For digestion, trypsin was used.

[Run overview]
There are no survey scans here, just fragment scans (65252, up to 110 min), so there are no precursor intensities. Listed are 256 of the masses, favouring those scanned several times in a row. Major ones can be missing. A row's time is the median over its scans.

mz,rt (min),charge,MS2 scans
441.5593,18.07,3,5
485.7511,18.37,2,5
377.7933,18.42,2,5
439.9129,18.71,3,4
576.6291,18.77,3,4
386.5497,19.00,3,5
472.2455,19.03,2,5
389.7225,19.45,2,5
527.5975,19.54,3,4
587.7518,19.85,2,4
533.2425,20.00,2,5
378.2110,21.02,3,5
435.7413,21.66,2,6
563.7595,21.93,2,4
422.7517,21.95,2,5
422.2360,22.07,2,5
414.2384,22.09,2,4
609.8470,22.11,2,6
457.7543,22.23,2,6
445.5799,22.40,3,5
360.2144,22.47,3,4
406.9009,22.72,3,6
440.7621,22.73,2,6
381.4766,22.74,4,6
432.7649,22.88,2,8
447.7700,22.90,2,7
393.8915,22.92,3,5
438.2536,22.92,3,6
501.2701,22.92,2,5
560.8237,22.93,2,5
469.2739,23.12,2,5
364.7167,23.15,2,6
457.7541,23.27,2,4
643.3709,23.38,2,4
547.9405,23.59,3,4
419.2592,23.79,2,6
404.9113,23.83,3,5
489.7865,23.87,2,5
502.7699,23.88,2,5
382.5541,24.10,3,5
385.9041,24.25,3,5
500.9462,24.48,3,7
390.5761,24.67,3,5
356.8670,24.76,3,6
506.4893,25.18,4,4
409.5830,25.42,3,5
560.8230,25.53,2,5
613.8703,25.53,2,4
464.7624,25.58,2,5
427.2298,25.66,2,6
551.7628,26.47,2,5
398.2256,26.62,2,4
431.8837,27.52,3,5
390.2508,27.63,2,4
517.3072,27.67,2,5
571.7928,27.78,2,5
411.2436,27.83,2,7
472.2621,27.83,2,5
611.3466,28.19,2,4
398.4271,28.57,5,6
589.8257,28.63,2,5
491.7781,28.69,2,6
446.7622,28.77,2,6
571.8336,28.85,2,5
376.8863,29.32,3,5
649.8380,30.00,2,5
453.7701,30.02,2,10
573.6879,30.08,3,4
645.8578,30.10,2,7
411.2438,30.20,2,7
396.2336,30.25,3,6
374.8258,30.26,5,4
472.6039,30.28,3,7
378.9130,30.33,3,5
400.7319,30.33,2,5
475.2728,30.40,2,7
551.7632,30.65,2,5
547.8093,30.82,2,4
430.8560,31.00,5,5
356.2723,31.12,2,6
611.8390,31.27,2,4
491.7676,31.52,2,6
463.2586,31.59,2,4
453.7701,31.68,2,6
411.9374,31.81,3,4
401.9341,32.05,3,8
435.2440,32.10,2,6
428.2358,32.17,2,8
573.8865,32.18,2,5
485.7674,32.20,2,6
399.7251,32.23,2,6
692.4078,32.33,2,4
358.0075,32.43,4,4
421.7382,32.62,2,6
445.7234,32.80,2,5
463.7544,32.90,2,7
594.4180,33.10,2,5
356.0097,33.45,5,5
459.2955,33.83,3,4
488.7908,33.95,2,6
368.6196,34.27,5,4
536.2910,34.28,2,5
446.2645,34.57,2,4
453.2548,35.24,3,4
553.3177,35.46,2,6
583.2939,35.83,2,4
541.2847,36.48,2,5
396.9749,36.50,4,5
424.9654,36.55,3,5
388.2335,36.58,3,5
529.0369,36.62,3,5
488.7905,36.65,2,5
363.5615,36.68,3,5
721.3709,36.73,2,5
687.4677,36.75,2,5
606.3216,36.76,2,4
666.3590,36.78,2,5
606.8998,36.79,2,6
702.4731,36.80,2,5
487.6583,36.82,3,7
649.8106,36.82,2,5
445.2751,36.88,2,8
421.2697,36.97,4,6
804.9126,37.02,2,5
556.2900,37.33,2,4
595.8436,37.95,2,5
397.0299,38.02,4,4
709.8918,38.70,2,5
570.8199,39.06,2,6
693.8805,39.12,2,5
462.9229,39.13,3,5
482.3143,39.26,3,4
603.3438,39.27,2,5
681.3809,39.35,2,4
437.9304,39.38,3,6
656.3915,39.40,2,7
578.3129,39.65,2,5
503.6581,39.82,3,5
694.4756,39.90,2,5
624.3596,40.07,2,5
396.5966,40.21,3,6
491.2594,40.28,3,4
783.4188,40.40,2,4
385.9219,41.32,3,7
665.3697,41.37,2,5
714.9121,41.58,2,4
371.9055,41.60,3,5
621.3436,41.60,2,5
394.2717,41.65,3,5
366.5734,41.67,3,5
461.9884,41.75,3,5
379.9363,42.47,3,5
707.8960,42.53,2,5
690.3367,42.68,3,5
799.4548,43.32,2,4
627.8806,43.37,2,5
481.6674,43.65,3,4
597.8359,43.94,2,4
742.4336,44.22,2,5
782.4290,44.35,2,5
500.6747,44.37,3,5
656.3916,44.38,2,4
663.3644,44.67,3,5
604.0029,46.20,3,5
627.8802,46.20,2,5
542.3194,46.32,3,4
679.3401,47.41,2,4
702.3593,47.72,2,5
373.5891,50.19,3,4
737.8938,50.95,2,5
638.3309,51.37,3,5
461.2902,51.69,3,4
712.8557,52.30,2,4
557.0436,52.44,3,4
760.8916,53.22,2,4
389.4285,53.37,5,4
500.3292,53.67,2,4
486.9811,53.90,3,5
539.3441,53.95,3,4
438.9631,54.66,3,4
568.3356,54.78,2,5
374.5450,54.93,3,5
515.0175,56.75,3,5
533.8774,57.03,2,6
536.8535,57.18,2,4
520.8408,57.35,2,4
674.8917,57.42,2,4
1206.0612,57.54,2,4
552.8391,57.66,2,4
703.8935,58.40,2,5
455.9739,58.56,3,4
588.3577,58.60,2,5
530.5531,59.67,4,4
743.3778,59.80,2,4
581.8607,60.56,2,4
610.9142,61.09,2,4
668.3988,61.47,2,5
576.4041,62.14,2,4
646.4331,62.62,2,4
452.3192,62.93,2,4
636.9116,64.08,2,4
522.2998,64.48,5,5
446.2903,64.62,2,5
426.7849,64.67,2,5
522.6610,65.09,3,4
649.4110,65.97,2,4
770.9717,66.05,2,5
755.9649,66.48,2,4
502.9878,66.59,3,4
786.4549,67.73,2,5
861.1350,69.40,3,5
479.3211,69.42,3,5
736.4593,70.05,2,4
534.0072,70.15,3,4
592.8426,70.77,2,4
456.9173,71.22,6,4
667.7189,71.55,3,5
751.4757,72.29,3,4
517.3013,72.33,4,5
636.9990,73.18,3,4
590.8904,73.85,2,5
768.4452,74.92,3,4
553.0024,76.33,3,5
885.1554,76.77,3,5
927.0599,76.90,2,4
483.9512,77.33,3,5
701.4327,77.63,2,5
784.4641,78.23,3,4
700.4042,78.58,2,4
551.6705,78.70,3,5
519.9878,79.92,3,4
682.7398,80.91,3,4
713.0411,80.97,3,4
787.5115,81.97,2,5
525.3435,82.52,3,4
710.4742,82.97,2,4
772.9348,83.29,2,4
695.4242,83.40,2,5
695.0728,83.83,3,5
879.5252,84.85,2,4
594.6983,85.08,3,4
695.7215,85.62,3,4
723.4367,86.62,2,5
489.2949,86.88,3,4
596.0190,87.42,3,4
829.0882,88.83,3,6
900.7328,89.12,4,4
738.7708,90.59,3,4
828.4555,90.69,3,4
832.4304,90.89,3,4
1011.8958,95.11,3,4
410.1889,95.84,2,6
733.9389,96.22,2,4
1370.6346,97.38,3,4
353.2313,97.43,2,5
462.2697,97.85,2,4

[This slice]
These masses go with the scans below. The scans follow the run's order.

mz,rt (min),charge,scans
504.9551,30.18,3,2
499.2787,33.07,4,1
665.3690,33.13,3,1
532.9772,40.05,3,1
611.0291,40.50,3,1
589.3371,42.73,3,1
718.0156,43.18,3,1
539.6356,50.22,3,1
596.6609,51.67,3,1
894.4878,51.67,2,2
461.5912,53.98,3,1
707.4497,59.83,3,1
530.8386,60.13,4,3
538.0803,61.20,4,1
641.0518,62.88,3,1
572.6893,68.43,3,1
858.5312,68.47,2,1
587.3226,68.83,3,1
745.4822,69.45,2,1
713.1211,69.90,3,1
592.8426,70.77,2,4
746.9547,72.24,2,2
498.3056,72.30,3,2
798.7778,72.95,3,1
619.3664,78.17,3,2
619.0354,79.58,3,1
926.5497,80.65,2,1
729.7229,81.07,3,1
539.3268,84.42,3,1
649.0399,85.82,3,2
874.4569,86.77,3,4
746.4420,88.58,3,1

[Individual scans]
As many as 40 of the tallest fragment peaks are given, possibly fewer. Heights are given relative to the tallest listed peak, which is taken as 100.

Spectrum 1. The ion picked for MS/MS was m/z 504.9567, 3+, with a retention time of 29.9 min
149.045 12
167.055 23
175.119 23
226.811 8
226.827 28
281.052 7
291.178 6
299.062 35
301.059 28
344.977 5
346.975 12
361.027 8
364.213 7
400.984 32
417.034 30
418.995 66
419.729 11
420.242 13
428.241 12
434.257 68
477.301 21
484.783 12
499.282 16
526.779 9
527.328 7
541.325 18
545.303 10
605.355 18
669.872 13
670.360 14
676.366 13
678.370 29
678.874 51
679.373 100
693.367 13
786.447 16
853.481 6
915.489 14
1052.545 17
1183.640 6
Interpretation: [TMTpro]-RHEQLLQER - 0.99
Matched peaks:
149.045 12 none
167.055 23 none
175.119 23 y1
226.811 8 none
226.827 28 none
281.052 7 none
291.178 6 b2-NH3^2
299.062 35 none
301.059 28 none
344.977 5 none
346.975 12 none
361.027 8 none
364.213 7 b3^2
400.984 32 none
417.034 30 none
418.995 66 none
419.729 11 b4-NH3^2
420.242 13 none
428.241 12 b4^2
434.257 68 none
477.301 21 none
484.783 12 b5^2
499.282 16 p-NH3^3
526.779 9 y8^2
527.328 7 none
541.325 18 b6^2
545.303 10 y4
605.355 18 b7^2
669.872 13 b8^2
670.360 14 none
676.366 13 none
678.370 29 none
678.874 51 none
679.373 100 none
693.367 13 none
786.447 16 y6
853.481 6 none
915.489 14 y7
1052.545 17 y8
1183.640 6 none

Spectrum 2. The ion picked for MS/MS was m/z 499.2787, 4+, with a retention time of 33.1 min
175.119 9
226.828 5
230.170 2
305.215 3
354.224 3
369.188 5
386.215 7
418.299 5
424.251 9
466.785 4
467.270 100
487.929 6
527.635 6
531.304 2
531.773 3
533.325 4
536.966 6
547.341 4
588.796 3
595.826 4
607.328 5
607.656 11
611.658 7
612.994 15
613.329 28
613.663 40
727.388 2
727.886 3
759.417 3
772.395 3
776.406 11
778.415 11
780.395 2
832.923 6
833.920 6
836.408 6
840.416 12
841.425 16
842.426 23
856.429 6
Interpretation: [TMTpro]-IDRDEENK[TMTpro]PNR - 0.99
Matched peaks:
175.119 9 y1
226.828 5 none
230.170 2 none
305.215 3 whole tag
354.224 3 none
369.188 5 y3-NH3
386.215 7 y3
418.299 5 b1
424.251 9 none
466.785 4 y5^2
467.270 100 none
487.929 6 y9^3
527.635 6 none
531.304 2 y6^2
531.773 3 b6^2
533.325 4 b2
536.966 6 b8^3
547.341 4 none
588.796 3 b7^2
595.826 4 y7^2
607.328 5 b10^3
607.656 11 none
611.658 7 none
612.994 15 none
613.329 28 none
613.663 40 none
727.388 2 none
727.886 3 none
759.417 3 none
772.395 3 none
776.406 11 none
778.415 11 none
780.395 2 y10-NH3^2
832.923 6 none
833.920 6 none
836.408 6 none
840.416 12 none
841.425 16 none
842.426 23 none
856.429 6 none

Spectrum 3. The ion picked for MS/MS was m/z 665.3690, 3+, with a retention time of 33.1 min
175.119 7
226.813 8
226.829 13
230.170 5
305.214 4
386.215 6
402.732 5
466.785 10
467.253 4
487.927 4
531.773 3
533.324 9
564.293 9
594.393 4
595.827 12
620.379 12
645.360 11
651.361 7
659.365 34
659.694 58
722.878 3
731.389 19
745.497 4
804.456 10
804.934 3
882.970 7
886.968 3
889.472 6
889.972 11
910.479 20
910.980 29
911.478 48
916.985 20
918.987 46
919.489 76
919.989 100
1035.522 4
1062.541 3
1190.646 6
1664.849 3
The same neutral mass as scan 2, at another charge and at about the same time. The peaks in common include that scan's b2, b6^2, y1, y3, y5^2, y7^2 and y9^3.
Interpretation: [TMTpro]-IDRDEENK[TMTpro]PNR - 0.99
Matched peaks:
175.119 7 y1
226.813 8 none
226.829 13 none
230.170 5 none
305.214 4 whole tag
386.215 6 y3
402.732 5 b4^2
466.785 10 y5^2
467.253 4 b5^2
487.927 4 y9^3
531.773 3 b6^2
533.324 9 b2
564.293 9 none
594.393 4 none
595.827 12 y7^2
620.379 12 none
645.360 11 none
651.361 7 none
659.365 34 p-H2O^3
659.694 58 p-NH3^3
722.878 3 y9-NH3^2
731.389 19 y9^2
745.497 4 none
804.456 10 b4
804.934 3 none
882.970 7 none
886.968 3 none
889.472 6 none
889.972 11 none
910.479 20 none
910.980 29 none
911.478 48 none
916.985 20 none
918.987 46 none
919.489 76 none
919.989 100 none
1035.522 4 none
1062.541 3 b6
1190.646 6 y7
1664.849 3 none

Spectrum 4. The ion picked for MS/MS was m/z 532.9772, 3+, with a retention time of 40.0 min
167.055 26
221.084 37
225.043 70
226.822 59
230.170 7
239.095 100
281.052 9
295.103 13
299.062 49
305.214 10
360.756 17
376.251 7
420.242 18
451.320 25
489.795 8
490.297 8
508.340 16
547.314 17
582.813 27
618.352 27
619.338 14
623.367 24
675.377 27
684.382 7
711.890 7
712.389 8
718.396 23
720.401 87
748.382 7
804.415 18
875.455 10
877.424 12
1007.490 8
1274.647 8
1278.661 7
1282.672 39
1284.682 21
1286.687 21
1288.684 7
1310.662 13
Interpretation: [TMTpro]-AGGEEELRK[TMTpro] - 0.85
Matched peaks:
167.055 26 none
221.084 37 none
225.043 70 none
226.822 59 none
230.170 7 none
239.095 100 none
281.052 9 none
295.103 13 none
299.062 49 none
305.214 10 whole tag
360.756 17 y3^2
376.251 7 b1
420.242 18 none
451.320 25 y1
489.795 8 y5^2
490.297 8 b3
508.340 16 none
547.314 17 none
582.813 27 none
618.352 27 none
619.338 14 b4
623.367 24 none
675.377 27 none
684.382 7 none
711.890 7 none
712.389 8 none
718.396 23 none
720.401 87 none
748.382 7 b5
804.415 18 none
875.455 10 none
877.424 12 b6
1007.490 8 none
1274.647 8 none
1278.661 7 none
1282.672 39 none
1284.682 21 none
1286.687 21 none
1288.684 7 none
1310.662 13 none
Probably mixed in: [TMTpro]-GAGGAGEAVDGK[TMTpro]/3 at m/z 532.97, with 508.340 y2; 547.314 b4; 618.352 b5; 623.367 y3; 675.377 b6; 804.415 b7; 875.455 b8

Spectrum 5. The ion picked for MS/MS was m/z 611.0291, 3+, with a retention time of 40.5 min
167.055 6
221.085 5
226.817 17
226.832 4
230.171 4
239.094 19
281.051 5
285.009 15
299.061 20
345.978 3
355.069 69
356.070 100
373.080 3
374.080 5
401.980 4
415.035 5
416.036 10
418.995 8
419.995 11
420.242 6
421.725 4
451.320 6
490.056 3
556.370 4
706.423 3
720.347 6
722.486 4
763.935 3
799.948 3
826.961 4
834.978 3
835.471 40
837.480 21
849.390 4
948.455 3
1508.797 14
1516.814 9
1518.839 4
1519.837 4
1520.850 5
Interpretation: [TMTpro]-DANDEVK[TMTpro]K[TMTpro] - 0.90
Matched peaks:
167.055 6 none
221.085 5 none
226.817 17 none
226.832 4 none
230.171 4 none
239.094 19 none
281.051 5 none
285.009 15 none
299.061 20 none
345.978 3 none
355.069 69 none
356.070 100 none
373.080 3 none
374.080 5 none
401.980 4 none
415.035 5 none
416.036 10 none
418.995 8 none
419.995 11 none
420.242 6 b1
421.725 4 none
451.320 6 y1
490.056 3 none
556.370 4 y4^2
706.423 3 y7^2
720.347 6 b4
722.486 4 none
763.935 3 none
799.948 3 none
826.961 4 none
834.978 3 none
835.471 40 none
837.480 21 none
849.390 4 b5
948.455 3 b6
1508.797 14 none
1516.814 9 none
1518.839 4 none
1519.837 4 none
1520.850 5 none

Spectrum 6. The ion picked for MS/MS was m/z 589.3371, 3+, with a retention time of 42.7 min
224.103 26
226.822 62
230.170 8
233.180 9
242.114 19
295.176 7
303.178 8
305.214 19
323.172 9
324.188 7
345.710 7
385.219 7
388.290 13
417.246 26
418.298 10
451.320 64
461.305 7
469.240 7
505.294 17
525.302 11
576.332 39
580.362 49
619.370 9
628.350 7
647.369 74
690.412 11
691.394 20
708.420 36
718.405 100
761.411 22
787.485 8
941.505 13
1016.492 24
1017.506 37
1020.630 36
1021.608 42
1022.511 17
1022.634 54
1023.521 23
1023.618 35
Interpretation: [TMTpro]-AEAAAPGSVQEK[TMTpro] - 0.99
Matched peaks:
224.103 26 internal PGS-H2O
226.822 62 none
230.170 8 none
233.180 9 none
242.114 19 internal PGS
295.176 7 none
303.178 8 none
305.214 19 whole tag
323.172 9 none
324.188 7 none
345.710 7 y3-H2O^2
385.219 7 none
388.290 13 none
417.246 26 none
418.298 10 none
451.320 64 y1
461.305 7 none
469.240 7 internal PGSVQ
505.294 17 b2
525.302 11 none
576.332 39 b3
580.362 49 y2
619.370 9 a4
628.350 7 none
647.369 74 b4
690.412 11 y3-H2O
691.394 20 y3-NH3
708.420 36 y3
718.405 100 b5
761.411 22 none
787.485 8 none
941.505 13 b8-H2O
1016.492 24 none
1017.506 37 none
1020.630 36 none
1021.608 42 none
1022.511 17 none
1022.634 54 none
1023.521 23 none
1023.618 35 none

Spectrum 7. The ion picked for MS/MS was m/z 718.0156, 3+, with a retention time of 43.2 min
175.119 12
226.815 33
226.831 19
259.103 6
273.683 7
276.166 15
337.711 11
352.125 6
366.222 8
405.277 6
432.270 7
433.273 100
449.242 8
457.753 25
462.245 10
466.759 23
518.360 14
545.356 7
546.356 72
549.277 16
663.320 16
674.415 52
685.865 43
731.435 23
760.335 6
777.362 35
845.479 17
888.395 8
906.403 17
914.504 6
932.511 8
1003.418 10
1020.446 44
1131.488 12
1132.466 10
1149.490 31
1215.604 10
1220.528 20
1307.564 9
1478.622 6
Interpretation: [TMTpro]-QIQGNSAENENNSWTR - 0.99
Matched peaks:
175.119 12 y1
226.815 33 none
226.831 19 none
259.103 6 internal GNS
273.683 7 none
276.166 15 y2
337.711 11 none
352.125 6 none
366.222 8 none
405.277 6 a1
432.270 7 none
433.273 100 b1
449.242 8 none
457.753 25 none
462.245 10 y3
466.759 23 none
518.360 14 a2
545.356 7 none
546.356 72 b2
549.277 16 y4
663.320 16 y5
674.415 52 b3
685.865 43 none
731.435 23 b4
760.335 6 y6-NH3
777.362 35 y6
845.479 17 b5
888.395 8 y7-H2O
906.403 17 y7
914.504 6 b6-H2O
932.511 8 b6
1003.418 10 y8-NH3
1020.446 44 y8
1131.488 12 y9-H2O
1132.466 10 y9-NH3
1149.490 31 y9
1215.604 10 none
1220.528 20 y10
1307.564 9 y11
1478.622 6 y13

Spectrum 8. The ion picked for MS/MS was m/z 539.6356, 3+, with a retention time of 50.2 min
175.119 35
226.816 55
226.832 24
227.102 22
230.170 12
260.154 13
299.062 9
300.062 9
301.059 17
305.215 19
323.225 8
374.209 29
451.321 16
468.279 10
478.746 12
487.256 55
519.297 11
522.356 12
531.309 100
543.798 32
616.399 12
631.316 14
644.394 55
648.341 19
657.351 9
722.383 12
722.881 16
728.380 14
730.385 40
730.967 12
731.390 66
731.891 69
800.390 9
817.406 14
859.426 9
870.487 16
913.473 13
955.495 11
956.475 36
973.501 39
Interpretation: [TMTpro]-PELPEVETSRR - 0.99
Matched peaks:
175.119 35 y1
226.816 55 none
226.832 24 none
227.102 22 internal PE
230.170 12 none
260.154 13 y4^2
299.062 9 none
300.062 9 none
301.059 17 none
305.215 19 whole tag
323.225 8 none
374.209 29 y6^2
451.321 16 none
468.279 10 none
478.746 12 y8-NH3^2
487.256 55 y8^2
519.297 11 y4
522.356 12 none
531.309 100 b2
543.798 32 y9^2
616.399 12 a3
631.316 14 y5-NH3
644.394 55 b3
648.341 19 y5
657.351 9 none
722.383 12 none
722.881 16 none
728.380 14 none
730.385 40 y6-NH3
730.967 12 none
731.390 66 none
731.891 69 none
800.390 9 none
817.406 14 none
859.426 9 y7-NH3
870.487 16 b5
913.473 13 none
955.495 11 y8-H2O
956.475 36 y8-NH3
973.501 39 y8

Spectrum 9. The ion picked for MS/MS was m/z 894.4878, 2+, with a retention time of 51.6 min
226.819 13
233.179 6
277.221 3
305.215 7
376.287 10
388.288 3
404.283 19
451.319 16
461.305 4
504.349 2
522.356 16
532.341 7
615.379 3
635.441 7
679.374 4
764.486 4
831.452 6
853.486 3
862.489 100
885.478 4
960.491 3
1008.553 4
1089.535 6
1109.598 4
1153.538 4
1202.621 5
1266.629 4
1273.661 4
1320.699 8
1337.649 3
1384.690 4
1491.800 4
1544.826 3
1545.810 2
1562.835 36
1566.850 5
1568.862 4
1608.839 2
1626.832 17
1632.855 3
Interpretation: [TMTpro]-VGAM[Oxidation]TDEEIAK[TMTpro] - 0.99
Matched peaks:
226.819 13 none
233.179 6 none
277.221 3 none
305.215 7 whole tag
376.287 10 a1
388.288 3 none
404.283 19 b1
451.319 16 y1
461.305 4 b2
504.349 2 a3
522.356 16 y2
532.341 7 b3
615.379 3 b4-CH4SO
635.441 7 y3
679.374 4 b4
764.486 4 y4
831.452 6 b6-CH4SO
853.486 3 none
862.489 100 p-CH4SO^2
885.478 4 p-H2O^2
960.491 3 b7-CH4SO
1008.553 4 y6
1089.535 6 b8-CH4SO
1109.598 4 y7
1153.538 4 b8
1202.621 5 b9-CH4SO
1266.629 4 b9
1273.661 4 b10-CH4SO
1320.699 8 y10-CH4SO
1337.649 3 b10
1384.690 4 y10
1491.800 4 none
1544.826 3 none
1545.810 2 none
1562.835 36 none
1566.850 5 none
1568.862 4 none
1608.839 2 none
1626.832 17 none
1632.855 3 none

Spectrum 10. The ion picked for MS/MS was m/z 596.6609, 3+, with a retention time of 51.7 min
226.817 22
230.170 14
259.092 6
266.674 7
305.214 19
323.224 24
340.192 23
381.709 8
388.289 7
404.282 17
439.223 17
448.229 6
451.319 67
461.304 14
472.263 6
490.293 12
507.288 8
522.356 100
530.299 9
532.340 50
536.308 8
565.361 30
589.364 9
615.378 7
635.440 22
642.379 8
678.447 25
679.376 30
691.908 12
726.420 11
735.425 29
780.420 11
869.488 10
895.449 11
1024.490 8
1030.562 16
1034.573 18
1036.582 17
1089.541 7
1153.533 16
Same neutral mass as scan 9, at another charge and at about the same time. The peaks in common include that scan's b1, b2, b3, b4, b8, y1, y2 and y3.
Interpretation: [TMTpro]-VGAM[Oxidation]TDEEIAK[TMTpro] - 0.99
Matched peaks:
226.817 22 none
230.170 14 none
259.092 6 internal EE
266.674 7 none
305.214 19 whole tag
323.224 24 none
340.192 23 none
381.709 8 none
388.289 7 none
404.282 17 b1
439.223 17 none
448.229 6 none
451.319 67 y1
461.304 14 b2
472.263 6 none
490.293 12 none
507.288 8 none
522.356 100 y2
530.299 9 none
532.340 50 b3
536.308 8 none
565.361 30 none
589.364 9 none
615.378 7 b4-CH4SO
635.440 22 y3
642.379 8 none
678.447 25 none
679.376 30 b4
691.908 12 none
726.420 11 none
735.425 29 none
780.420 11 b5
869.488 10 none
895.449 11 b6
1024.490 8 b7
1030.562 16 none
1034.573 18 none
1036.582 17 none
1089.541 7 b8-CH4SO
1153.533 16 b8

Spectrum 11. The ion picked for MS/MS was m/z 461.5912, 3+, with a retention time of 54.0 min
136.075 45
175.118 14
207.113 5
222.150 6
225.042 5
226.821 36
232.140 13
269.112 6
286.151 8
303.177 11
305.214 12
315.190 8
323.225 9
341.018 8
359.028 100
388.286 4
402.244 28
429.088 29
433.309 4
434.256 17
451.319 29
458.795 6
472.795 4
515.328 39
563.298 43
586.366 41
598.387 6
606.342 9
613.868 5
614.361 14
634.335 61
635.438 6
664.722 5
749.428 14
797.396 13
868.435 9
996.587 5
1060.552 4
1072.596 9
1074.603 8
Interpretation: [TMTpro]-EEAYALVQR - 0.99
Matched peaks:
136.075 45 immonium Y
175.118 14 y1
207.113 5 none
222.150 6 none
225.042 5 none
226.821 36 none
232.140 13 none
269.112 6 none
286.151 8 y2-NH3
303.177 11 y2
305.214 12 whole tag
315.190 8 none
323.225 9 none
341.018 8 none
359.028 100 none
388.286 4 none
402.244 28 y3
429.088 29 none
433.309 4 none
434.256 17 b1
451.319 29 none
458.795 6 none
472.795 4 none
515.328 39 y4
563.298 43 b2
586.366 41 y5
598.387 6 none
606.342 9 a3
613.868 5 none
614.361 14 none
634.335 61 b3
635.438 6 none
664.722 5 none
749.428 14 y6
797.396 13 b4
868.435 9 b5
996.587 5 none
1060.552 4 none
1072.596 9 none
1074.603 8 none

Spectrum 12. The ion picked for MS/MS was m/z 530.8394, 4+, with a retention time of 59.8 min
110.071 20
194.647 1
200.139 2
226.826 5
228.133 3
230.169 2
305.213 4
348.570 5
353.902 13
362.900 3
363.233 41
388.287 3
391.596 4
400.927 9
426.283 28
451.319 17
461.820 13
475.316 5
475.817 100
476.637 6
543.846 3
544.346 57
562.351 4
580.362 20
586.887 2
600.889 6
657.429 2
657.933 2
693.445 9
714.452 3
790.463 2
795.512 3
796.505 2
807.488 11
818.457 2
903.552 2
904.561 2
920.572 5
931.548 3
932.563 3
Interpretation: [TMTpro]-NK[TMTpro]VHIINLEK[TMTpro] - 0.99
Matched peaks:
110.071 20 immonium H
194.647 1 none
200.139 2 internal IN-CO
226.826 5 none
228.133 3 internal IN
230.169 2 none
305.213 4 whole tag
348.570 5 none
353.902 13 none
362.900 3 none
363.233 41 b4^3
388.287 3 none
391.596 4 none
400.927 9 b5^3
426.283 28 b2^2
451.319 17 y1
461.820 13 none
475.316 5 none
475.817 100 b3^2
476.637 6 b7^3
543.846 3 none
544.346 57 b4^2
562.351 4 y2-H2O
580.362 20 y2
586.887 2 none
600.889 6 b5^2
657.429 2 b6^2
657.933 2 b6^2 13C
693.445 9 y3
714.452 3 b7^2
790.463 2 y4-NH3
795.512 3 none
796.505 2 none
807.488 11 y4
818.457 2 none
903.552 2 y5-NH3
904.561 2 none
920.572 5 y5
931.548 3 none
932.563 3 none

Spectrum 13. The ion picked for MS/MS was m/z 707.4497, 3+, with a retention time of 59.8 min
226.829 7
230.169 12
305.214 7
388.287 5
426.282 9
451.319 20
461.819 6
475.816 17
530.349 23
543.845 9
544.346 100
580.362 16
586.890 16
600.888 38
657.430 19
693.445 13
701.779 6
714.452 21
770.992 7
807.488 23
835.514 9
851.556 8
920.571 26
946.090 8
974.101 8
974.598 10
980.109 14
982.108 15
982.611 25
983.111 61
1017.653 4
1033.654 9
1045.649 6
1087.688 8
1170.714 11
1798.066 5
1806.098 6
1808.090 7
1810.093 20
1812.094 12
The same neutral mass as scan 12, at another charge and at about the same time. Recurring here: that scan's b5^2, b6^2, b7^2, y1, y2, y3, y4 and y5.
Interpretation: [TMTpro]-NK[TMTpro]VHIINLEK[TMTpro] - 0.99
Matched peaks:
226.829 7 none
230.169 12 none
305.214 7 whole tag
388.287 5 none
426.282 9 b2^2
451.319 20 y1
461.819 6 none
475.816 17 b3^2
530.349 23 none
543.845 9 none
544.346 100 b4^2
580.362 16 y2
586.890 16 none
600.888 38 b5^2
657.430 19 b6^2
693.445 13 y3
701.779 6 p-NH3^3
714.452 21 b7^2
770.992 7 b8^2
807.488 23 y4
835.514 9 b9^2
851.556 8 b2
920.571 26 y5
946.090 8 none
974.101 8 none
974.598 10 none
980.109 14 none
982.108 15 none
982.611 25 none
983.111 61 none
1017.653 4 none
1033.654 9 y6
1045.649 6 none
1087.688 8 b4
1170.714 11 y7
1798.066 5 none
1806.098 6 none
1808.090 7 none
1810.093 20 none
1812.094 12 none

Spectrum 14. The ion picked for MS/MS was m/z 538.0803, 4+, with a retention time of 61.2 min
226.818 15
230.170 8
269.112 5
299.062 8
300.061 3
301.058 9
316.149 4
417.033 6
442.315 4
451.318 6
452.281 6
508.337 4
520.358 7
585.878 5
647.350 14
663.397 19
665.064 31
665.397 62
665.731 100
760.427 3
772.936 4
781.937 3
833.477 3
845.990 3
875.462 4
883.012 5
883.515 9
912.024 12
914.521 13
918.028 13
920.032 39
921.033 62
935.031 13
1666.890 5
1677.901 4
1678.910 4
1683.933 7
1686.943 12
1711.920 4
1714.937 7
Interpretation: [TMTpro]-FLREEMGVK[TMTpro]K[TMTpro] - 0.90
Matched peaks:
226.818 15 none
230.170 8 none
269.112 5 none
299.062 8 none
300.061 3 none
301.058 9 none
316.149 4 none
417.033 6 none
442.315 4 y2^2
451.318 6 y1
452.281 6 b1
508.337 4 none
520.358 7 y4^2
585.878 5 y5^2
647.350 14 none
663.397 19 none
665.064 31 none
665.397 62 none
665.731 100 none
760.427 3 none
772.936 4 none
781.937 3 none
833.477 3 b4-NH3
845.990 3 none
875.462 4 none
883.012 5 none
883.515 9 none
912.024 12 none
914.521 13 none
918.028 13 none
920.032 39 none
921.033 62 none
935.031 13 none
1666.890 5 none
1677.901 4 none
1678.910 4 none
1683.933 7 none
1686.943 12 none
1711.920 4 none
1714.937 7 none

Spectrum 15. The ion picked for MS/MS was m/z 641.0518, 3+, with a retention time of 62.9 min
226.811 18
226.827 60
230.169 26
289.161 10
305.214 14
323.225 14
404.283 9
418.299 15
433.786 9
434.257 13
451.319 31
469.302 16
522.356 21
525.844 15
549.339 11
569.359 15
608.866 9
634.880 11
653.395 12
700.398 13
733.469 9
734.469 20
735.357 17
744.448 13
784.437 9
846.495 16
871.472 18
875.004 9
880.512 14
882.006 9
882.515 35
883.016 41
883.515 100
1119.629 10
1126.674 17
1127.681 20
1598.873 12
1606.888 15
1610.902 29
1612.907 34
Interpretation: [TMTpro]-EK[TMTpro]ALSMMAK[TMTpro] - 0.99
Matched peaks:
226.811 18 none
226.827 60 none
230.169 26 none
289.161 10 none
305.214 14 whole tag
323.225 14 none
404.283 9 none
418.299 15 none
433.786 9 b2^2
434.257 13 b1
451.319 31 y1
469.302 16 b3^2
522.356 21 y2
525.844 15 b4^2
549.339 11 none
569.359 15 b5^2
608.866 9 none
634.880 11 b6^2
653.395 12 y3
700.398 13 b7^2
733.469 9 none
734.469 20 none
735.357 17 none
744.448 13 y8^2
784.437 9 y4
846.495 16 none
871.472 18 y5
875.004 9 none
880.512 14 none
882.006 9 none
882.515 35 none
883.016 41 none
883.515 100 none
1119.629 10 none
1126.674 17 none
1127.681 20 none
1598.873 12 none
1606.888 15 none
1610.902 29 none
1612.907 34 none

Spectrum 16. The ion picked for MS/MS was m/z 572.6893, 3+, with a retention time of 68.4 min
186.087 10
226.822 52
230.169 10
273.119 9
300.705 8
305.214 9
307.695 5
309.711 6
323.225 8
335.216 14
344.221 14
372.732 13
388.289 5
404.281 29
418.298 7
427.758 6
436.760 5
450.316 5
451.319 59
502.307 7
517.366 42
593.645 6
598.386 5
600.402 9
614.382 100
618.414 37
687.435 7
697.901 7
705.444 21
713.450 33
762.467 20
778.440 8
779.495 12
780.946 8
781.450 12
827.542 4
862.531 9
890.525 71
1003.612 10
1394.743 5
Interpretation: [TMTpro]-VITSGQLVYK[TMTpro] - 0.99
Matched peaks:
186.087 10 internal GQ
226.822 52 none
230.169 10 none
273.119 9 internal SGQ
300.705 8 none
305.214 9 whole tag
307.695 5 y2^2
309.711 6 none
323.225 8 none
335.216 14 none
344.221 14 none
372.732 13 none
388.289 5 none
404.281 29 b1
418.298 7 none
427.758 6 none
436.760 5 none
450.316 5 none
451.319 59 y1
502.307 7 none
517.366 42 b2
593.645 6 none
598.386 5 none
600.402 9 b3-H2O
614.382 100 y2
618.414 37 b3
687.435 7 b4-H2O
697.901 7 none
705.444 21 b4
713.450 33 y3
762.467 20 b5
778.440 8 none
779.495 12 none
780.946 8 none
781.450 12 none
827.542 4 none
862.531 9 a6
890.525 71 b6
1003.612 10 b7
1394.743 5 none

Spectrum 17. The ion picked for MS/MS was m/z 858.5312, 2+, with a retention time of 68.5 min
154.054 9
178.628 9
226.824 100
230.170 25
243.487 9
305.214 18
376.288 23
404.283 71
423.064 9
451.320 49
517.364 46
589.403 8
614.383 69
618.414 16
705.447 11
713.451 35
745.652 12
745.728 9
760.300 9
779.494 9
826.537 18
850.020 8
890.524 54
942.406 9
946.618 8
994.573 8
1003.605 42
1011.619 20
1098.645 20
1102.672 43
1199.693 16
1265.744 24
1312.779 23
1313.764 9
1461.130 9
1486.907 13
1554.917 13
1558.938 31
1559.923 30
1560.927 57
Same neutral mass as scan 16, in a different charge state and at about the same time. Recurring here: scan 16's b2, b3, b4, b6, b7, y1, y2 and y3.
Interpretation: [TMTpro]-VITSGQLVYK[TMTpro] - 0.99
Matched peaks:
154.054 9 none
178.628 9 none
226.824 100 none
230.170 25 none
243.487 9 none
305.214 18 whole tag
376.288 23 a1
404.283 71 b1
423.064 9 none
451.320 49 y1
517.364 46 b2
589.403 8 none
614.383 69 y2
618.414 16 b3
705.447 11 b4
713.451 35 y3
745.652 12 none
745.728 9 none
760.300 9 none
779.494 9 none
826.537 18 y4
850.020 8 p-NH3^2
890.524 54 b6
942.406 9 none
946.618 8 none
994.573 8 none
1003.605 42 b7
1011.619 20 y6
1098.645 20 y7
1102.672 43 b8
1199.693 16 y8
1265.744 24 b9
1312.779 23 y9
1313.764 9 none
1461.130 9 none
1486.907 13 none
1554.917 13 none
1558.938 31 none
1559.923 30 none
1560.927 57 none

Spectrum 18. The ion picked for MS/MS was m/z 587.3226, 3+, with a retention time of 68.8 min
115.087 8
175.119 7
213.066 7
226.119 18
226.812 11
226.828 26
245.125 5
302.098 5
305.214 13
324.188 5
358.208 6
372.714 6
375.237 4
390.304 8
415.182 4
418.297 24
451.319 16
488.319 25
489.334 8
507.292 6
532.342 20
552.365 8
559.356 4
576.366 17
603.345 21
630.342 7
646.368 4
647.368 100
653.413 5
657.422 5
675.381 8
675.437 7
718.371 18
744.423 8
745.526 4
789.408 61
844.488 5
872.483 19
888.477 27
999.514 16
Interpretation: [TMTpro]-INDPQVADDILSR - 0.99
Matched peaks:
115.087 8 none
175.119 7 y1
213.066 7 none
226.119 18 internal PQ
226.812 11 none
226.828 26 none
245.125 5 y2-NH3
302.098 5 internal ADD
305.214 13 whole tag
324.188 5 none
358.208 6 y3-NH3
372.714 6 none
375.237 4 y3
390.304 8 a1
415.182 4 internal ADDI
418.297 24 b1
451.319 16 none
488.319 25 y4
489.334 8 none
507.292 6 none
532.342 20 b2
552.365 8 none
559.356 4 none
576.366 17 none
603.345 21 y5
630.342 7 b3-NH3
646.368 4 none
647.368 100 b3
653.413 5 none
657.422 5 none
675.381 8 none
675.437 7 none
718.371 18 y6
744.423 8 b4
745.526 4 none
789.408 61 y7
844.488 5 a5
872.483 19 b5
888.477 27 y8
999.514 16 y9-NH3

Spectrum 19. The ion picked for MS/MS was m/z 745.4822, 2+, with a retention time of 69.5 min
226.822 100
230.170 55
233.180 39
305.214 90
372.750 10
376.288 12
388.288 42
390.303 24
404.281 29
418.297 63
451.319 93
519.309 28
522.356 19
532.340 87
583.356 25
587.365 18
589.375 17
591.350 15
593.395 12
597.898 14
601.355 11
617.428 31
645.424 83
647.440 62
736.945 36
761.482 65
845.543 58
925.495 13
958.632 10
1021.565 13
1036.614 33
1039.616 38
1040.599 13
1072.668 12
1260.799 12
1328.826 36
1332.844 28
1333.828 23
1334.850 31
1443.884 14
Interpretation: [TMTpro]-LNITPPVK[TMTpro] - 0.99
Matched peaks:
226.822 100 none
230.170 55 none
233.180 39 none
305.214 90 whole tag
372.750 10 y4^2
376.288 12 none
388.288 42 none
390.303 24 a1
404.281 29 none
418.297 63 b1
451.319 93 y1
519.309 28 none
522.356 19 none
532.340 87 b2
583.356 25 none
587.365 18 none
589.375 17 none
591.350 15 none
593.395 12 none
597.898 14 none
601.355 11 none
617.428 31 a3
645.424 83 b3
647.440 62 y3
736.945 36 none
761.482 65 none
845.543 58 y5
925.495 13 none
958.632 10 y6
1021.565 13 none
1036.614 33 none
1039.616 38 none
1040.599 13 none
1072.668 12 y7
1260.799 12 none
1328.826 36 none
1332.844 28 none
1333.828 23 none
1334.850 31 none
1443.884 14 none

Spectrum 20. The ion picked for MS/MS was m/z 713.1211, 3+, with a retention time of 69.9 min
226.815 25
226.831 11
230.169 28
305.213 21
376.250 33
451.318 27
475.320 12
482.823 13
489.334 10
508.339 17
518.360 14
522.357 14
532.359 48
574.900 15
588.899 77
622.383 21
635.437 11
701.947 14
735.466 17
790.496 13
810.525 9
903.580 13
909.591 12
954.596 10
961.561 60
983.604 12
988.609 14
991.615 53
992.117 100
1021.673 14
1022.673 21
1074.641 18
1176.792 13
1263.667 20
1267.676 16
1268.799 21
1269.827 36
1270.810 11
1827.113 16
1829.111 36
Interpretation: [TMTpro]-AVGK[TMTpro]VLPELNGK[TMTpro] - 0.99
Matched peaks:
226.815 25 none
226.831 11 none
230.169 28 none
305.213 21 whole tag
376.250 33 b1
451.318 27 y1
475.320 12 b2
482.823 13 b4^2
489.334 10 none
508.339 17 y2
518.360 14 none
522.357 14 none
532.359 48 b5^2
574.900 15 none
588.899 77 b6^2
622.383 21 y3
635.437 11 none
701.947 14 b8^2
735.466 17 y4
790.496 13 none
810.525 9 none
903.580 13 none
909.591 12 none
954.596 10 none
961.561 60 y6
983.604 12 none
988.609 14 none
991.615 53 none
992.117 100 none
1021.673 14 none
1022.673 21 none
1074.641 18 y7
1176.792 13 b6
1263.667 20 none
1267.676 16 none
1268.799 21 none
1269.827 36 none
1270.810 11 none
1827.113 16 none
1829.111 36 none

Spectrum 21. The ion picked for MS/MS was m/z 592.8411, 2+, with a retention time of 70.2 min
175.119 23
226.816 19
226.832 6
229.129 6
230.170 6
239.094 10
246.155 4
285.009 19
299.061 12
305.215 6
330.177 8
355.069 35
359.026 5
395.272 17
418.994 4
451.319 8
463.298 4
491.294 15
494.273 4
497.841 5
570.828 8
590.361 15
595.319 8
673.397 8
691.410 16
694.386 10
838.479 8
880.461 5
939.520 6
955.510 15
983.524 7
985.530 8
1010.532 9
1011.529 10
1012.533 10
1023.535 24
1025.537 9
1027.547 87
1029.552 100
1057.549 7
Interpretation: [TMTpro]-WVTFTAR - 0.99
Matched peaks:
175.119 23 y1
226.816 19 none
226.832 6 none
229.129 6 y2-NH3
230.170 6 none
239.094 10 none
246.155 4 y2
285.009 19 none
299.061 12 none
305.215 6 whole tag
330.177 8 y3-NH3
355.069 35 none
359.026 5 none
395.272 17 none
418.994 4 none
451.319 8 none
463.298 4 a1
491.294 15 b1
494.273 4 y4
497.841 5 none
570.828 8 none
590.361 15 b2
595.319 8 y5
673.397 8 b3-H2O
691.410 16 b3
694.386 10 y6
838.479 8 b4
880.461 5 none
939.520 6 b5
955.510 15 none
983.524 7 none
985.530 8 none
1010.532 9 none
1011.529 10 none
1012.533 10 none
1023.535 24 none
1025.537 9 none
1027.547 87 none
1029.552 100 none
1057.549 7 none

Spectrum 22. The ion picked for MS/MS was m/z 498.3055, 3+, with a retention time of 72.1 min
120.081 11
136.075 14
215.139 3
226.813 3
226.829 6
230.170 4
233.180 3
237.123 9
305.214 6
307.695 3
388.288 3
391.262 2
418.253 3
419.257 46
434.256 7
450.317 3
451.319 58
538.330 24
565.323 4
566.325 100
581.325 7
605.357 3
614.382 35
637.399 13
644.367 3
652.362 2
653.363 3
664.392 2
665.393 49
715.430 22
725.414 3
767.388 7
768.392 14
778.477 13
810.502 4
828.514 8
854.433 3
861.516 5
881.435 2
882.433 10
Interpretation: [TMTpro]-NFVLTYK[TMTpro] - 0.99
Matched peaks:
120.081 11 immonium F
136.075 14 immonium Y
215.139 3 internal LT
226.813 3 none
226.829 6 none
230.170 4 none
233.180 3 none
237.123 9 none
305.214 6 whole tag
307.695 3 y2^2
388.288 3 none
391.262 2 a1
418.253 3 none
419.257 46 b1
434.256 7 none
450.317 3 none
451.319 58 y1
538.330 24 a2
565.323 4 none
566.325 100 b2
581.325 7 none
605.357 3 none
614.382 35 y2
637.399 13 a3
644.367 3 none
652.362 2 none
653.363 3 none
664.392 2 none
665.393 49 b3
715.430 22 y3
725.414 3 none
767.388 7 none
768.392 14 none
778.477 13 b4
810.502 4 y4-H2O
828.514 8 y4
854.433 3 none
861.516 5 b5-H2O
881.435 2 none
882.433 10 none

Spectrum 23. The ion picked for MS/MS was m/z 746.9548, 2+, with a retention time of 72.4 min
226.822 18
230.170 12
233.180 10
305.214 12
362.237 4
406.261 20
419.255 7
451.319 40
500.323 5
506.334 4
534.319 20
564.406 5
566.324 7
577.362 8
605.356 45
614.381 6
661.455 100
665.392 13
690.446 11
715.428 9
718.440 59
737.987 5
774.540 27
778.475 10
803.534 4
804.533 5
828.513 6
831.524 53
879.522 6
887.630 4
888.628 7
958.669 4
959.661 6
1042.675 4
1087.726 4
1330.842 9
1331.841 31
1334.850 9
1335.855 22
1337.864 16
The same neutral mass as scan 22, in a different charge state and at about the same time. Recurring here: scan 22's b1, b2, b3, b4, y1, y2, y3 and y4.
Interpretation: [TMTpro]-NFVLTYK[TMTpro] - 0.99
Matched peaks:
226.822 18 none
230.170 12 none
233.180 10 none
305.214 12 whole tag
362.237 4 none
406.261 20 none
419.255 7 b1
451.319 40 y1
500.323 5 none
506.334 4 none
534.319 20 none
564.406 5 none
566.324 7 b2
577.362 8 none
605.356 45 none
614.381 6 y2
661.455 100 none
665.392 13 b3
690.446 11 none
715.428 9 y3
718.440 59 none
737.987 5 none
774.540 27 none
778.475 10 b4
803.534 4 none
804.533 5 none
828.513 6 y4
831.524 53 none
879.522 6 b5
887.630 4 none
888.628 7 none
958.669 4 none
959.661 6 none
1042.675 4 none
1087.726 4 none
1330.842 9 none
1331.841 31 none
1334.850 9 none
1335.855 22 none
1337.864 16 none
Probably mixed in: [TMTpro]-TQAILPLK[TMTpro]/2 at m/z 746.49, with 534.319 b2; 564.406 y2; 605.356 b3; 661.455 y3; 718.440 b4; 774.540 y4; 831.524 b5

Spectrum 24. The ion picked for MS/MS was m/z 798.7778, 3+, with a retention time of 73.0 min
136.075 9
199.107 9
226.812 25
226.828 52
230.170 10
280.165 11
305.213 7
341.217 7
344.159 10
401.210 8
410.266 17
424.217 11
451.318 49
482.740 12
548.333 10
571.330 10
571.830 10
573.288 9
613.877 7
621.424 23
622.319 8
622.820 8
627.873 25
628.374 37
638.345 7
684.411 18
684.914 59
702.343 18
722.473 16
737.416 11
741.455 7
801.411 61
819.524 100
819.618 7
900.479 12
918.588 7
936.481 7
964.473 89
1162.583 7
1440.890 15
Interpretation: [TMTpro]-M[Oxidation]SYVYPTVGSAVPTGIK[TMTpro] - 0.99
Matched peaks:
136.075 9 immonium Y
199.107 9 internal PT
226.812 25 none
226.828 52 none
230.170 10 none
280.165 11 none
305.213 7 whole tag
341.217 7 none
344.159 10 none
401.210 8 none
410.266 17 y5^2
424.217 11 none
451.318 49 y1
482.740 12 none
548.333 10 none
571.330 10 none
571.830 10 none
573.288 9 none
613.877 7 none
621.424 23 y3
622.319 8 none
622.820 8 none
627.873 25 none
628.374 37 none
638.345 7 b3-CH4SO
684.411 18 none
684.914 59 none
702.343 18 b3
722.473 16 y4
737.416 11 b4-CH4SO
741.455 7 none
801.411 61 b4
819.524 100 y5
819.618 7 none
900.479 12 b5-CH4SO
918.588 7 y6
936.481 7 a5
964.473 89 b5
1162.583 7 b7
1440.890 15 none

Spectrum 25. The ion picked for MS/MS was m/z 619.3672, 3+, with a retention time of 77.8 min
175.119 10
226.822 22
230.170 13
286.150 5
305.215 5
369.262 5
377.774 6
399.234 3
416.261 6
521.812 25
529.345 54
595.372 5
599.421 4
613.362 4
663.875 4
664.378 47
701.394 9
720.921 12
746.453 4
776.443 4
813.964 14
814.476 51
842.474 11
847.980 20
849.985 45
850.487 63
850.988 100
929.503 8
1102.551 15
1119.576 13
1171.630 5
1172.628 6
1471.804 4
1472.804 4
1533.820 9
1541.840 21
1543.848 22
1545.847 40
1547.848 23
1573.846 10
Interpretation: [TMTpro]-K[TMTpro]W[Trp->Kynurenin]DLGDIIGAR - 0.90
Matched peaks:
175.119 10 y1
226.822 22 none
230.170 13 none
286.150 5 y3-NH3
305.215 5 whole tag
369.262 5 b1^2
377.774 6 none
399.234 3 y4-NH3
416.261 6 y4
521.812 25 b3^2
529.345 54 y5
595.372 5 none
599.421 4 none
613.362 4 p-H2O^3
663.875 4 none
664.378 47 b6^2
701.394 9 y7
720.921 12 b7^2
746.453 4 none
776.443 4 none
813.964 14 none
814.476 51 y8
842.474 11 none
847.980 20 none
849.985 45 none
850.487 63 none
850.988 100 none
929.503 8 y9
1102.551 15 y10-NH3
1119.576 13 y10
1171.630 5 none
1172.628 6 none
1471.804 4 none
1472.804 4 none
1533.820 9 none
1541.840 21 none
1543.848 22 none
1545.847 40 none
1547.848 23 none
1573.846 10 none

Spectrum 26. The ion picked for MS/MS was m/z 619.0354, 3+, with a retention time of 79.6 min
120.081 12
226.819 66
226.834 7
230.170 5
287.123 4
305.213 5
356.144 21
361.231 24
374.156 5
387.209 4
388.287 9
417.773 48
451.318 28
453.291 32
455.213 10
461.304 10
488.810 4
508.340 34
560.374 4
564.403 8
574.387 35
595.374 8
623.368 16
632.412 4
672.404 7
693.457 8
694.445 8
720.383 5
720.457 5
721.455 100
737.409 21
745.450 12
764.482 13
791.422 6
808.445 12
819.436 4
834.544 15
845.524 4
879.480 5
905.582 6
Interpretation: [TMTpro]-GVIFIAAAANDGK[TMTpro] - 0.99
Matched peaks:
120.081 12 immonium F
226.819 66 none
226.834 7 none
230.170 5 none
287.123 4 none
305.213 5 whole tag
356.144 21 none
361.231 24 none
374.156 5 none
387.209 4 none
388.287 9 none
417.773 48 none
451.318 28 y1
453.291 32 none
455.213 10 none
461.304 10 b2
488.810 4 none
508.340 34 y2
560.374 4 none
564.403 8 none
574.387 35 b3
595.374 8 none
623.368 16 y3
632.412 4 none
672.404 7 none
693.457 8 a4
694.445 8 none
720.383 5 y4-NH3
720.457 5 none
721.455 100 b4
737.409 21 y4
745.450 12 none
764.482 13 none
791.422 6 y5-NH3
808.445 12 y5
819.436 4 none
834.544 15 b5
845.524 4 none
879.480 5 y6
905.582 6 b6

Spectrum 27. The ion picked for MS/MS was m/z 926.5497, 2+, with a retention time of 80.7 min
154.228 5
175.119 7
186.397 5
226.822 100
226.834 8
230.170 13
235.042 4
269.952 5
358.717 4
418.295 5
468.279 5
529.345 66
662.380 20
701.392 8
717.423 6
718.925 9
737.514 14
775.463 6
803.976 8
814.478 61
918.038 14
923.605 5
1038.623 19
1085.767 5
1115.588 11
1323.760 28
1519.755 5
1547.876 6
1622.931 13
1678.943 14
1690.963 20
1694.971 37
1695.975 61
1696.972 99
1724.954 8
Against scan 25, the neutral mass is about 3.99 Da lighter. Shared peaks include scan 25's y1, y5, y7 and y8. Moved by the same mass, divided by the ion's charge: that scan's b6^2 to 662.380, b7^2 to 718.925, y10 to 1115.588.
Interpretation: [TMTpro]-K[TMTpro]WDLGDIIGAR - 0.99
Matched peaks:
154.228 5 none
175.119 7 y1
186.397 5 none
226.822 100 none
226.834 8 none
230.170 13 none
235.042 4 none
269.952 5 none
358.717 4 none
418.295 5 none
468.279 5 none
529.345 66 y5
662.380 20 b6^2
701.392 8 y7
717.423 6 none
718.925 9 b7^2
737.514 14 b1
775.463 6 b8^2
803.976 8 b9^2
814.478 61 y8
918.038 14 p-NH3^2
923.605 5 b2
1038.623 19 b3
1085.767 5 none
1115.588 11 y10
1323.760 28 b6
1519.755 5 none
1547.876 6 none
1622.931 13 none
1678.943 14 none
1690.963 20 none
1694.971 37 none
1695.975 61 none
1696.972 99 none
1724.954 8 none

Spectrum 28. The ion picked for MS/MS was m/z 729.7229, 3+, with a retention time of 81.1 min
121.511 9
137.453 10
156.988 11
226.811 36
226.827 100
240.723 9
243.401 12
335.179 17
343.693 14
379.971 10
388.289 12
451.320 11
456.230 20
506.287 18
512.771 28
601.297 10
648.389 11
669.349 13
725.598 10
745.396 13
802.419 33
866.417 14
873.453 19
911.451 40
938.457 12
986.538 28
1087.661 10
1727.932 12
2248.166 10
Interpretation: [TMTpro]-SNYQNLLIAPVNM[Oxidation]FSR - 0.90
Matched peaks:
121.511 9 none
137.453 10 none
156.988 11 none
226.811 36 none
226.827 100 none
240.723 9 none
243.401 12 none
335.179 17 none
343.693 14 none
379.971 10 none
388.289 12 none
451.320 11 none
456.230 20 none
506.287 18 b2
512.771 28 none
601.297 10 none
648.389 11 none
669.349 13 b3
725.598 10 none
745.396 13 none
802.419 33 y7-CH4SO
866.417 14 y7
873.453 19 y8-CH4SO
911.451 40 b5
938.457 12 none
986.538 28 y9-CH4SO
1087.661 10 none
1727.932 12 none
2248.166 10 none

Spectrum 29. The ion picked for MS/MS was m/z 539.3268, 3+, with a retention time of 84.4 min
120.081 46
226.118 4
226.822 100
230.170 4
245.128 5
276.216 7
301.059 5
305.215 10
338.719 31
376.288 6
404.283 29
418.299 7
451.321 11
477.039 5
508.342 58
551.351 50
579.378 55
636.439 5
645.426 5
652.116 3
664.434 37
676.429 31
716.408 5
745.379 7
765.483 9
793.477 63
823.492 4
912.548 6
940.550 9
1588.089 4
Interpretation: [TMTpro]-VFLEFPAGK[TMTpro] - 0.99
Matched peaks:
120.081 46 immonium F
226.118 4 internal PAG
226.822 100 none
230.170 4 none
245.128 5 internal FP
276.216 7 none
301.059 5 none
305.215 10 whole tag
338.719 31 y4^2
376.288 6 a1
404.283 29 b1
418.299 7 none
451.321 11 y1
477.039 5 none
508.342 58 y2
551.351 50 b2
579.378 55 y3
636.439 5 a3
645.426 5 none
652.116 3 none
664.434 37 b3
676.429 31 y4
716.408 5 none
745.379 7 none
765.483 9 a4
793.477 63 b4
823.492 4 y5
912.548 6 a5
940.550 9 b5
1588.089 4 none

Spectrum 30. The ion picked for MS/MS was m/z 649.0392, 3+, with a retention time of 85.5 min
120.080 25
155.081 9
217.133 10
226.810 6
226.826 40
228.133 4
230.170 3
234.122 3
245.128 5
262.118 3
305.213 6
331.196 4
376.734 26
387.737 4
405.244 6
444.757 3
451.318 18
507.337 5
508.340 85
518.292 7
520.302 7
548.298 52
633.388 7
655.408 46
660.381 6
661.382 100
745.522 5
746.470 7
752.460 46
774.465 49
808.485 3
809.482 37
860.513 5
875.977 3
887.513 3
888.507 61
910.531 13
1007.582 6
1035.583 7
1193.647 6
Interpretation: [TMTpro]-GGELLNFTGPFGK[TMTpro] - 0.70 or [TMTpro]-GGELINFTGPFGK[TMTpro] - 0.30
Matched peaks, assuming the first:
120.080 25 immonium F
155.081 9 internal GP
217.133 10 internal PF-CO
226.810 6 none
226.826 40 none
228.133 4 internal LN
230.170 3 none
234.122 3 internal NF-CO
245.128 5 internal PF
262.118 3 internal NF
305.213 6 whole tag
331.196 4 none
376.734 26 y4^2
387.737 4 none
405.244 6 y5^2
444.757 3 none
451.318 18 y1
507.337 5 none
508.340 85 y2
518.292 7 none
520.302 7 a3
548.298 52 b3
633.388 7 a4
655.408 46 y3
660.381 6 none
661.382 100 b4
745.522 5 none
746.470 7 a5
752.460 46 y4
774.465 49 b5
808.485 3 none
809.482 37 y5
860.513 5 a6
875.977 3 none
887.513 3 none
888.507 61 b6
910.531 13 y6
1007.582 6 a7
1035.583 7 b7
1193.647 6 b9

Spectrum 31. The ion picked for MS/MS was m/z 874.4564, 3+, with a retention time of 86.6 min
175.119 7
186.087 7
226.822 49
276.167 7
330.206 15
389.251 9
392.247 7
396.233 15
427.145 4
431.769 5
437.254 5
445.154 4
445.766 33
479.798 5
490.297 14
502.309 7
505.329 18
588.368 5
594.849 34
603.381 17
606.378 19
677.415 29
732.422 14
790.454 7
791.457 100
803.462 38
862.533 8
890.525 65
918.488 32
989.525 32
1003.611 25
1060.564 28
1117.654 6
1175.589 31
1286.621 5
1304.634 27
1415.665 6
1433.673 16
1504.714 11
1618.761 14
Interpretation: [TMTpro]-SITANVINAEEDAADAELTLTR - 0.99
Matched peaks:
175.119 7 y1
186.087 7 internal AN
226.822 49 none
276.167 7 y2
330.206 15 none
389.251 9 y3
392.247 7 b1
396.233 15 none
427.145 4 none
431.769 5 none
437.254 5 none
445.154 4 internal AEED
445.766 33 none
479.798 5 none
490.297 14 y4
502.309 7 none
505.329 18 b2
588.368 5 b3-H2O
594.849 34 none
603.381 17 y5
606.378 19 b3
677.415 29 b4
732.422 14 y6
790.454 7 none
791.457 100 b5
803.462 38 y7
862.533 8 a6
890.525 65 b6
918.488 32 y8
989.525 32 y9
1003.611 25 b7
1060.564 28 y10
1117.654 6 b8
1175.589 31 y11
1286.621 5 y12-H2O
1304.634 27 y12
1415.665 6 y13-H2O
1433.673 16 y13
1504.714 11 y14
1618.761 14 y15

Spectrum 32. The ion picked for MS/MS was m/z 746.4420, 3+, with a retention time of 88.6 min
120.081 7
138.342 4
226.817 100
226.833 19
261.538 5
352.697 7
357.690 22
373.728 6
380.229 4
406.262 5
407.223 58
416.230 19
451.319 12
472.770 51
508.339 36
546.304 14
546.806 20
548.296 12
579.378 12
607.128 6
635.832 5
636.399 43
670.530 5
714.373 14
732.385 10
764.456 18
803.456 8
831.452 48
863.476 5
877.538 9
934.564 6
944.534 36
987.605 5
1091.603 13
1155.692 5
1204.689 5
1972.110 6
Interpretation: [TMTpro]-ENPSVIFLVGLQGAGK[TMTpro] - 0.99
Matched peaks:
120.081 7 immonium F
138.342 4 none
226.817 100 none
226.833 19 none
261.538 5 none
352.697 7 none
357.690 22 none
373.728 6 none
380.229 4 none
406.262 5 a1
407.223 58 none
416.230 19 none
451.319 12 y1
472.770 51 none
508.339 36 y2
546.304 14 none
546.806 20 none
548.296 12 b2
579.378 12 y3
607.128 6 none
635.832 5 none
636.399 43 y4
670.530 5 none
714.373 14 b4-H2O
732.385 10 b4
764.456 18 y5
803.456 8 a5
831.452 48 b5
863.476 5 none
877.538 9 y6
934.564 6 y7
944.534 36 b6
987.605 5 none
1091.603 13 b7
1155.692 5 none
1204.689 5 b8
1972.110 6 none

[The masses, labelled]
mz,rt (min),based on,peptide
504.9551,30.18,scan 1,[TMTpro]-RHEQLLQER
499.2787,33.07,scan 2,[TMTpro]-IDRDEENK[TMTpro]PNR
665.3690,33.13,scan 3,[TMTpro]-IDRDEENK[TMTpro]PNR
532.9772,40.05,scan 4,[TMTpro]-AGGEEELRK[TMTpro]
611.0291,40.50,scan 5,[TMTpro]-DANDEVK[TMTpro]K[TMTpro]
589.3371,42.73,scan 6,[TMTpro]-AEAAAPGSVQEK[TMTpro]
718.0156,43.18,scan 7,[TMTpro]-QIQGNSAENENNSWTR
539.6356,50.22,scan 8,[TMTpro]-PELPEVETSRR
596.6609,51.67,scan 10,[TMTpro]-VGAM[Oxidation]TDEEIAK[TMTpro]
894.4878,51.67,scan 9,[TMTpro]-VGAM[Oxidation]TDEEIAK[TMTpro]
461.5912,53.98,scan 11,[TMTpro]-EEAYALVQR
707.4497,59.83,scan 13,[TMTpro]-NK[TMTpro]VHIINLEK[TMTpro]
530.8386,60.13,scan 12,[TMTpro]-NK[TMTpro]VHIINLEK[TMTpro]
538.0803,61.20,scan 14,[TMTpro]-FLREEMGVK[TMTpro]K[TMTpro]
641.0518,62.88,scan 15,[TMTpro]-EK[TMTpro]ALSMMAK[TMTpro]
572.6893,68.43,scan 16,[TMTpro]-VITSGQLVYK[TMTpro]
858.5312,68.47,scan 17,[TMTpro]-VITSGQLVYK[TMTpro]
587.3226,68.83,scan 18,[TMTpro]-INDPQVADDILSR
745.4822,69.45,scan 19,[TMTpro]-LNITPPVK[TMTpro]
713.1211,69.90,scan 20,[TMTpro]-AVGK[TMTpro]VLPELNGK[TMTpro]
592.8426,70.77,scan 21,[TMTpro]-WVTFTAR
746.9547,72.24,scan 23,[TMTpro]-NFVLTYK[TMTpro]
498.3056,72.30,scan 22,[TMTpro]-NFVLTYK[TMTpro]
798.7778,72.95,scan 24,[TMTpro]-M[Oxidation]SYVYPTVGSAVPTGIK[TMTpro]
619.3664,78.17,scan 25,[TMTpro]-K[TMTpro]W[Trp->Kynurenin]DLGDIIGAR
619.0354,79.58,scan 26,[TMTpro]-GVIFIAAAANDGK[TMTpro]
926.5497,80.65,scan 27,[TMTpro]-K[TMTpro]WDLGDIIGAR
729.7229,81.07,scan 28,[TMTpro]-SNYQNLLIAPVNM[Oxidation]FSR
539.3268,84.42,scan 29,[TMTpro]-VFLEFPAGK[TMTpro]
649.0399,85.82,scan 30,[TMTpro]-GGELLNFTGPFGK[TMTpro] (I or L uncertain)
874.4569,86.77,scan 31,[TMTpro]-SITANVINAEEDAADAELTLTR
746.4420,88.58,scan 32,[TMTpro]-ENPSVIFLVGLQGAGK[TMTpro]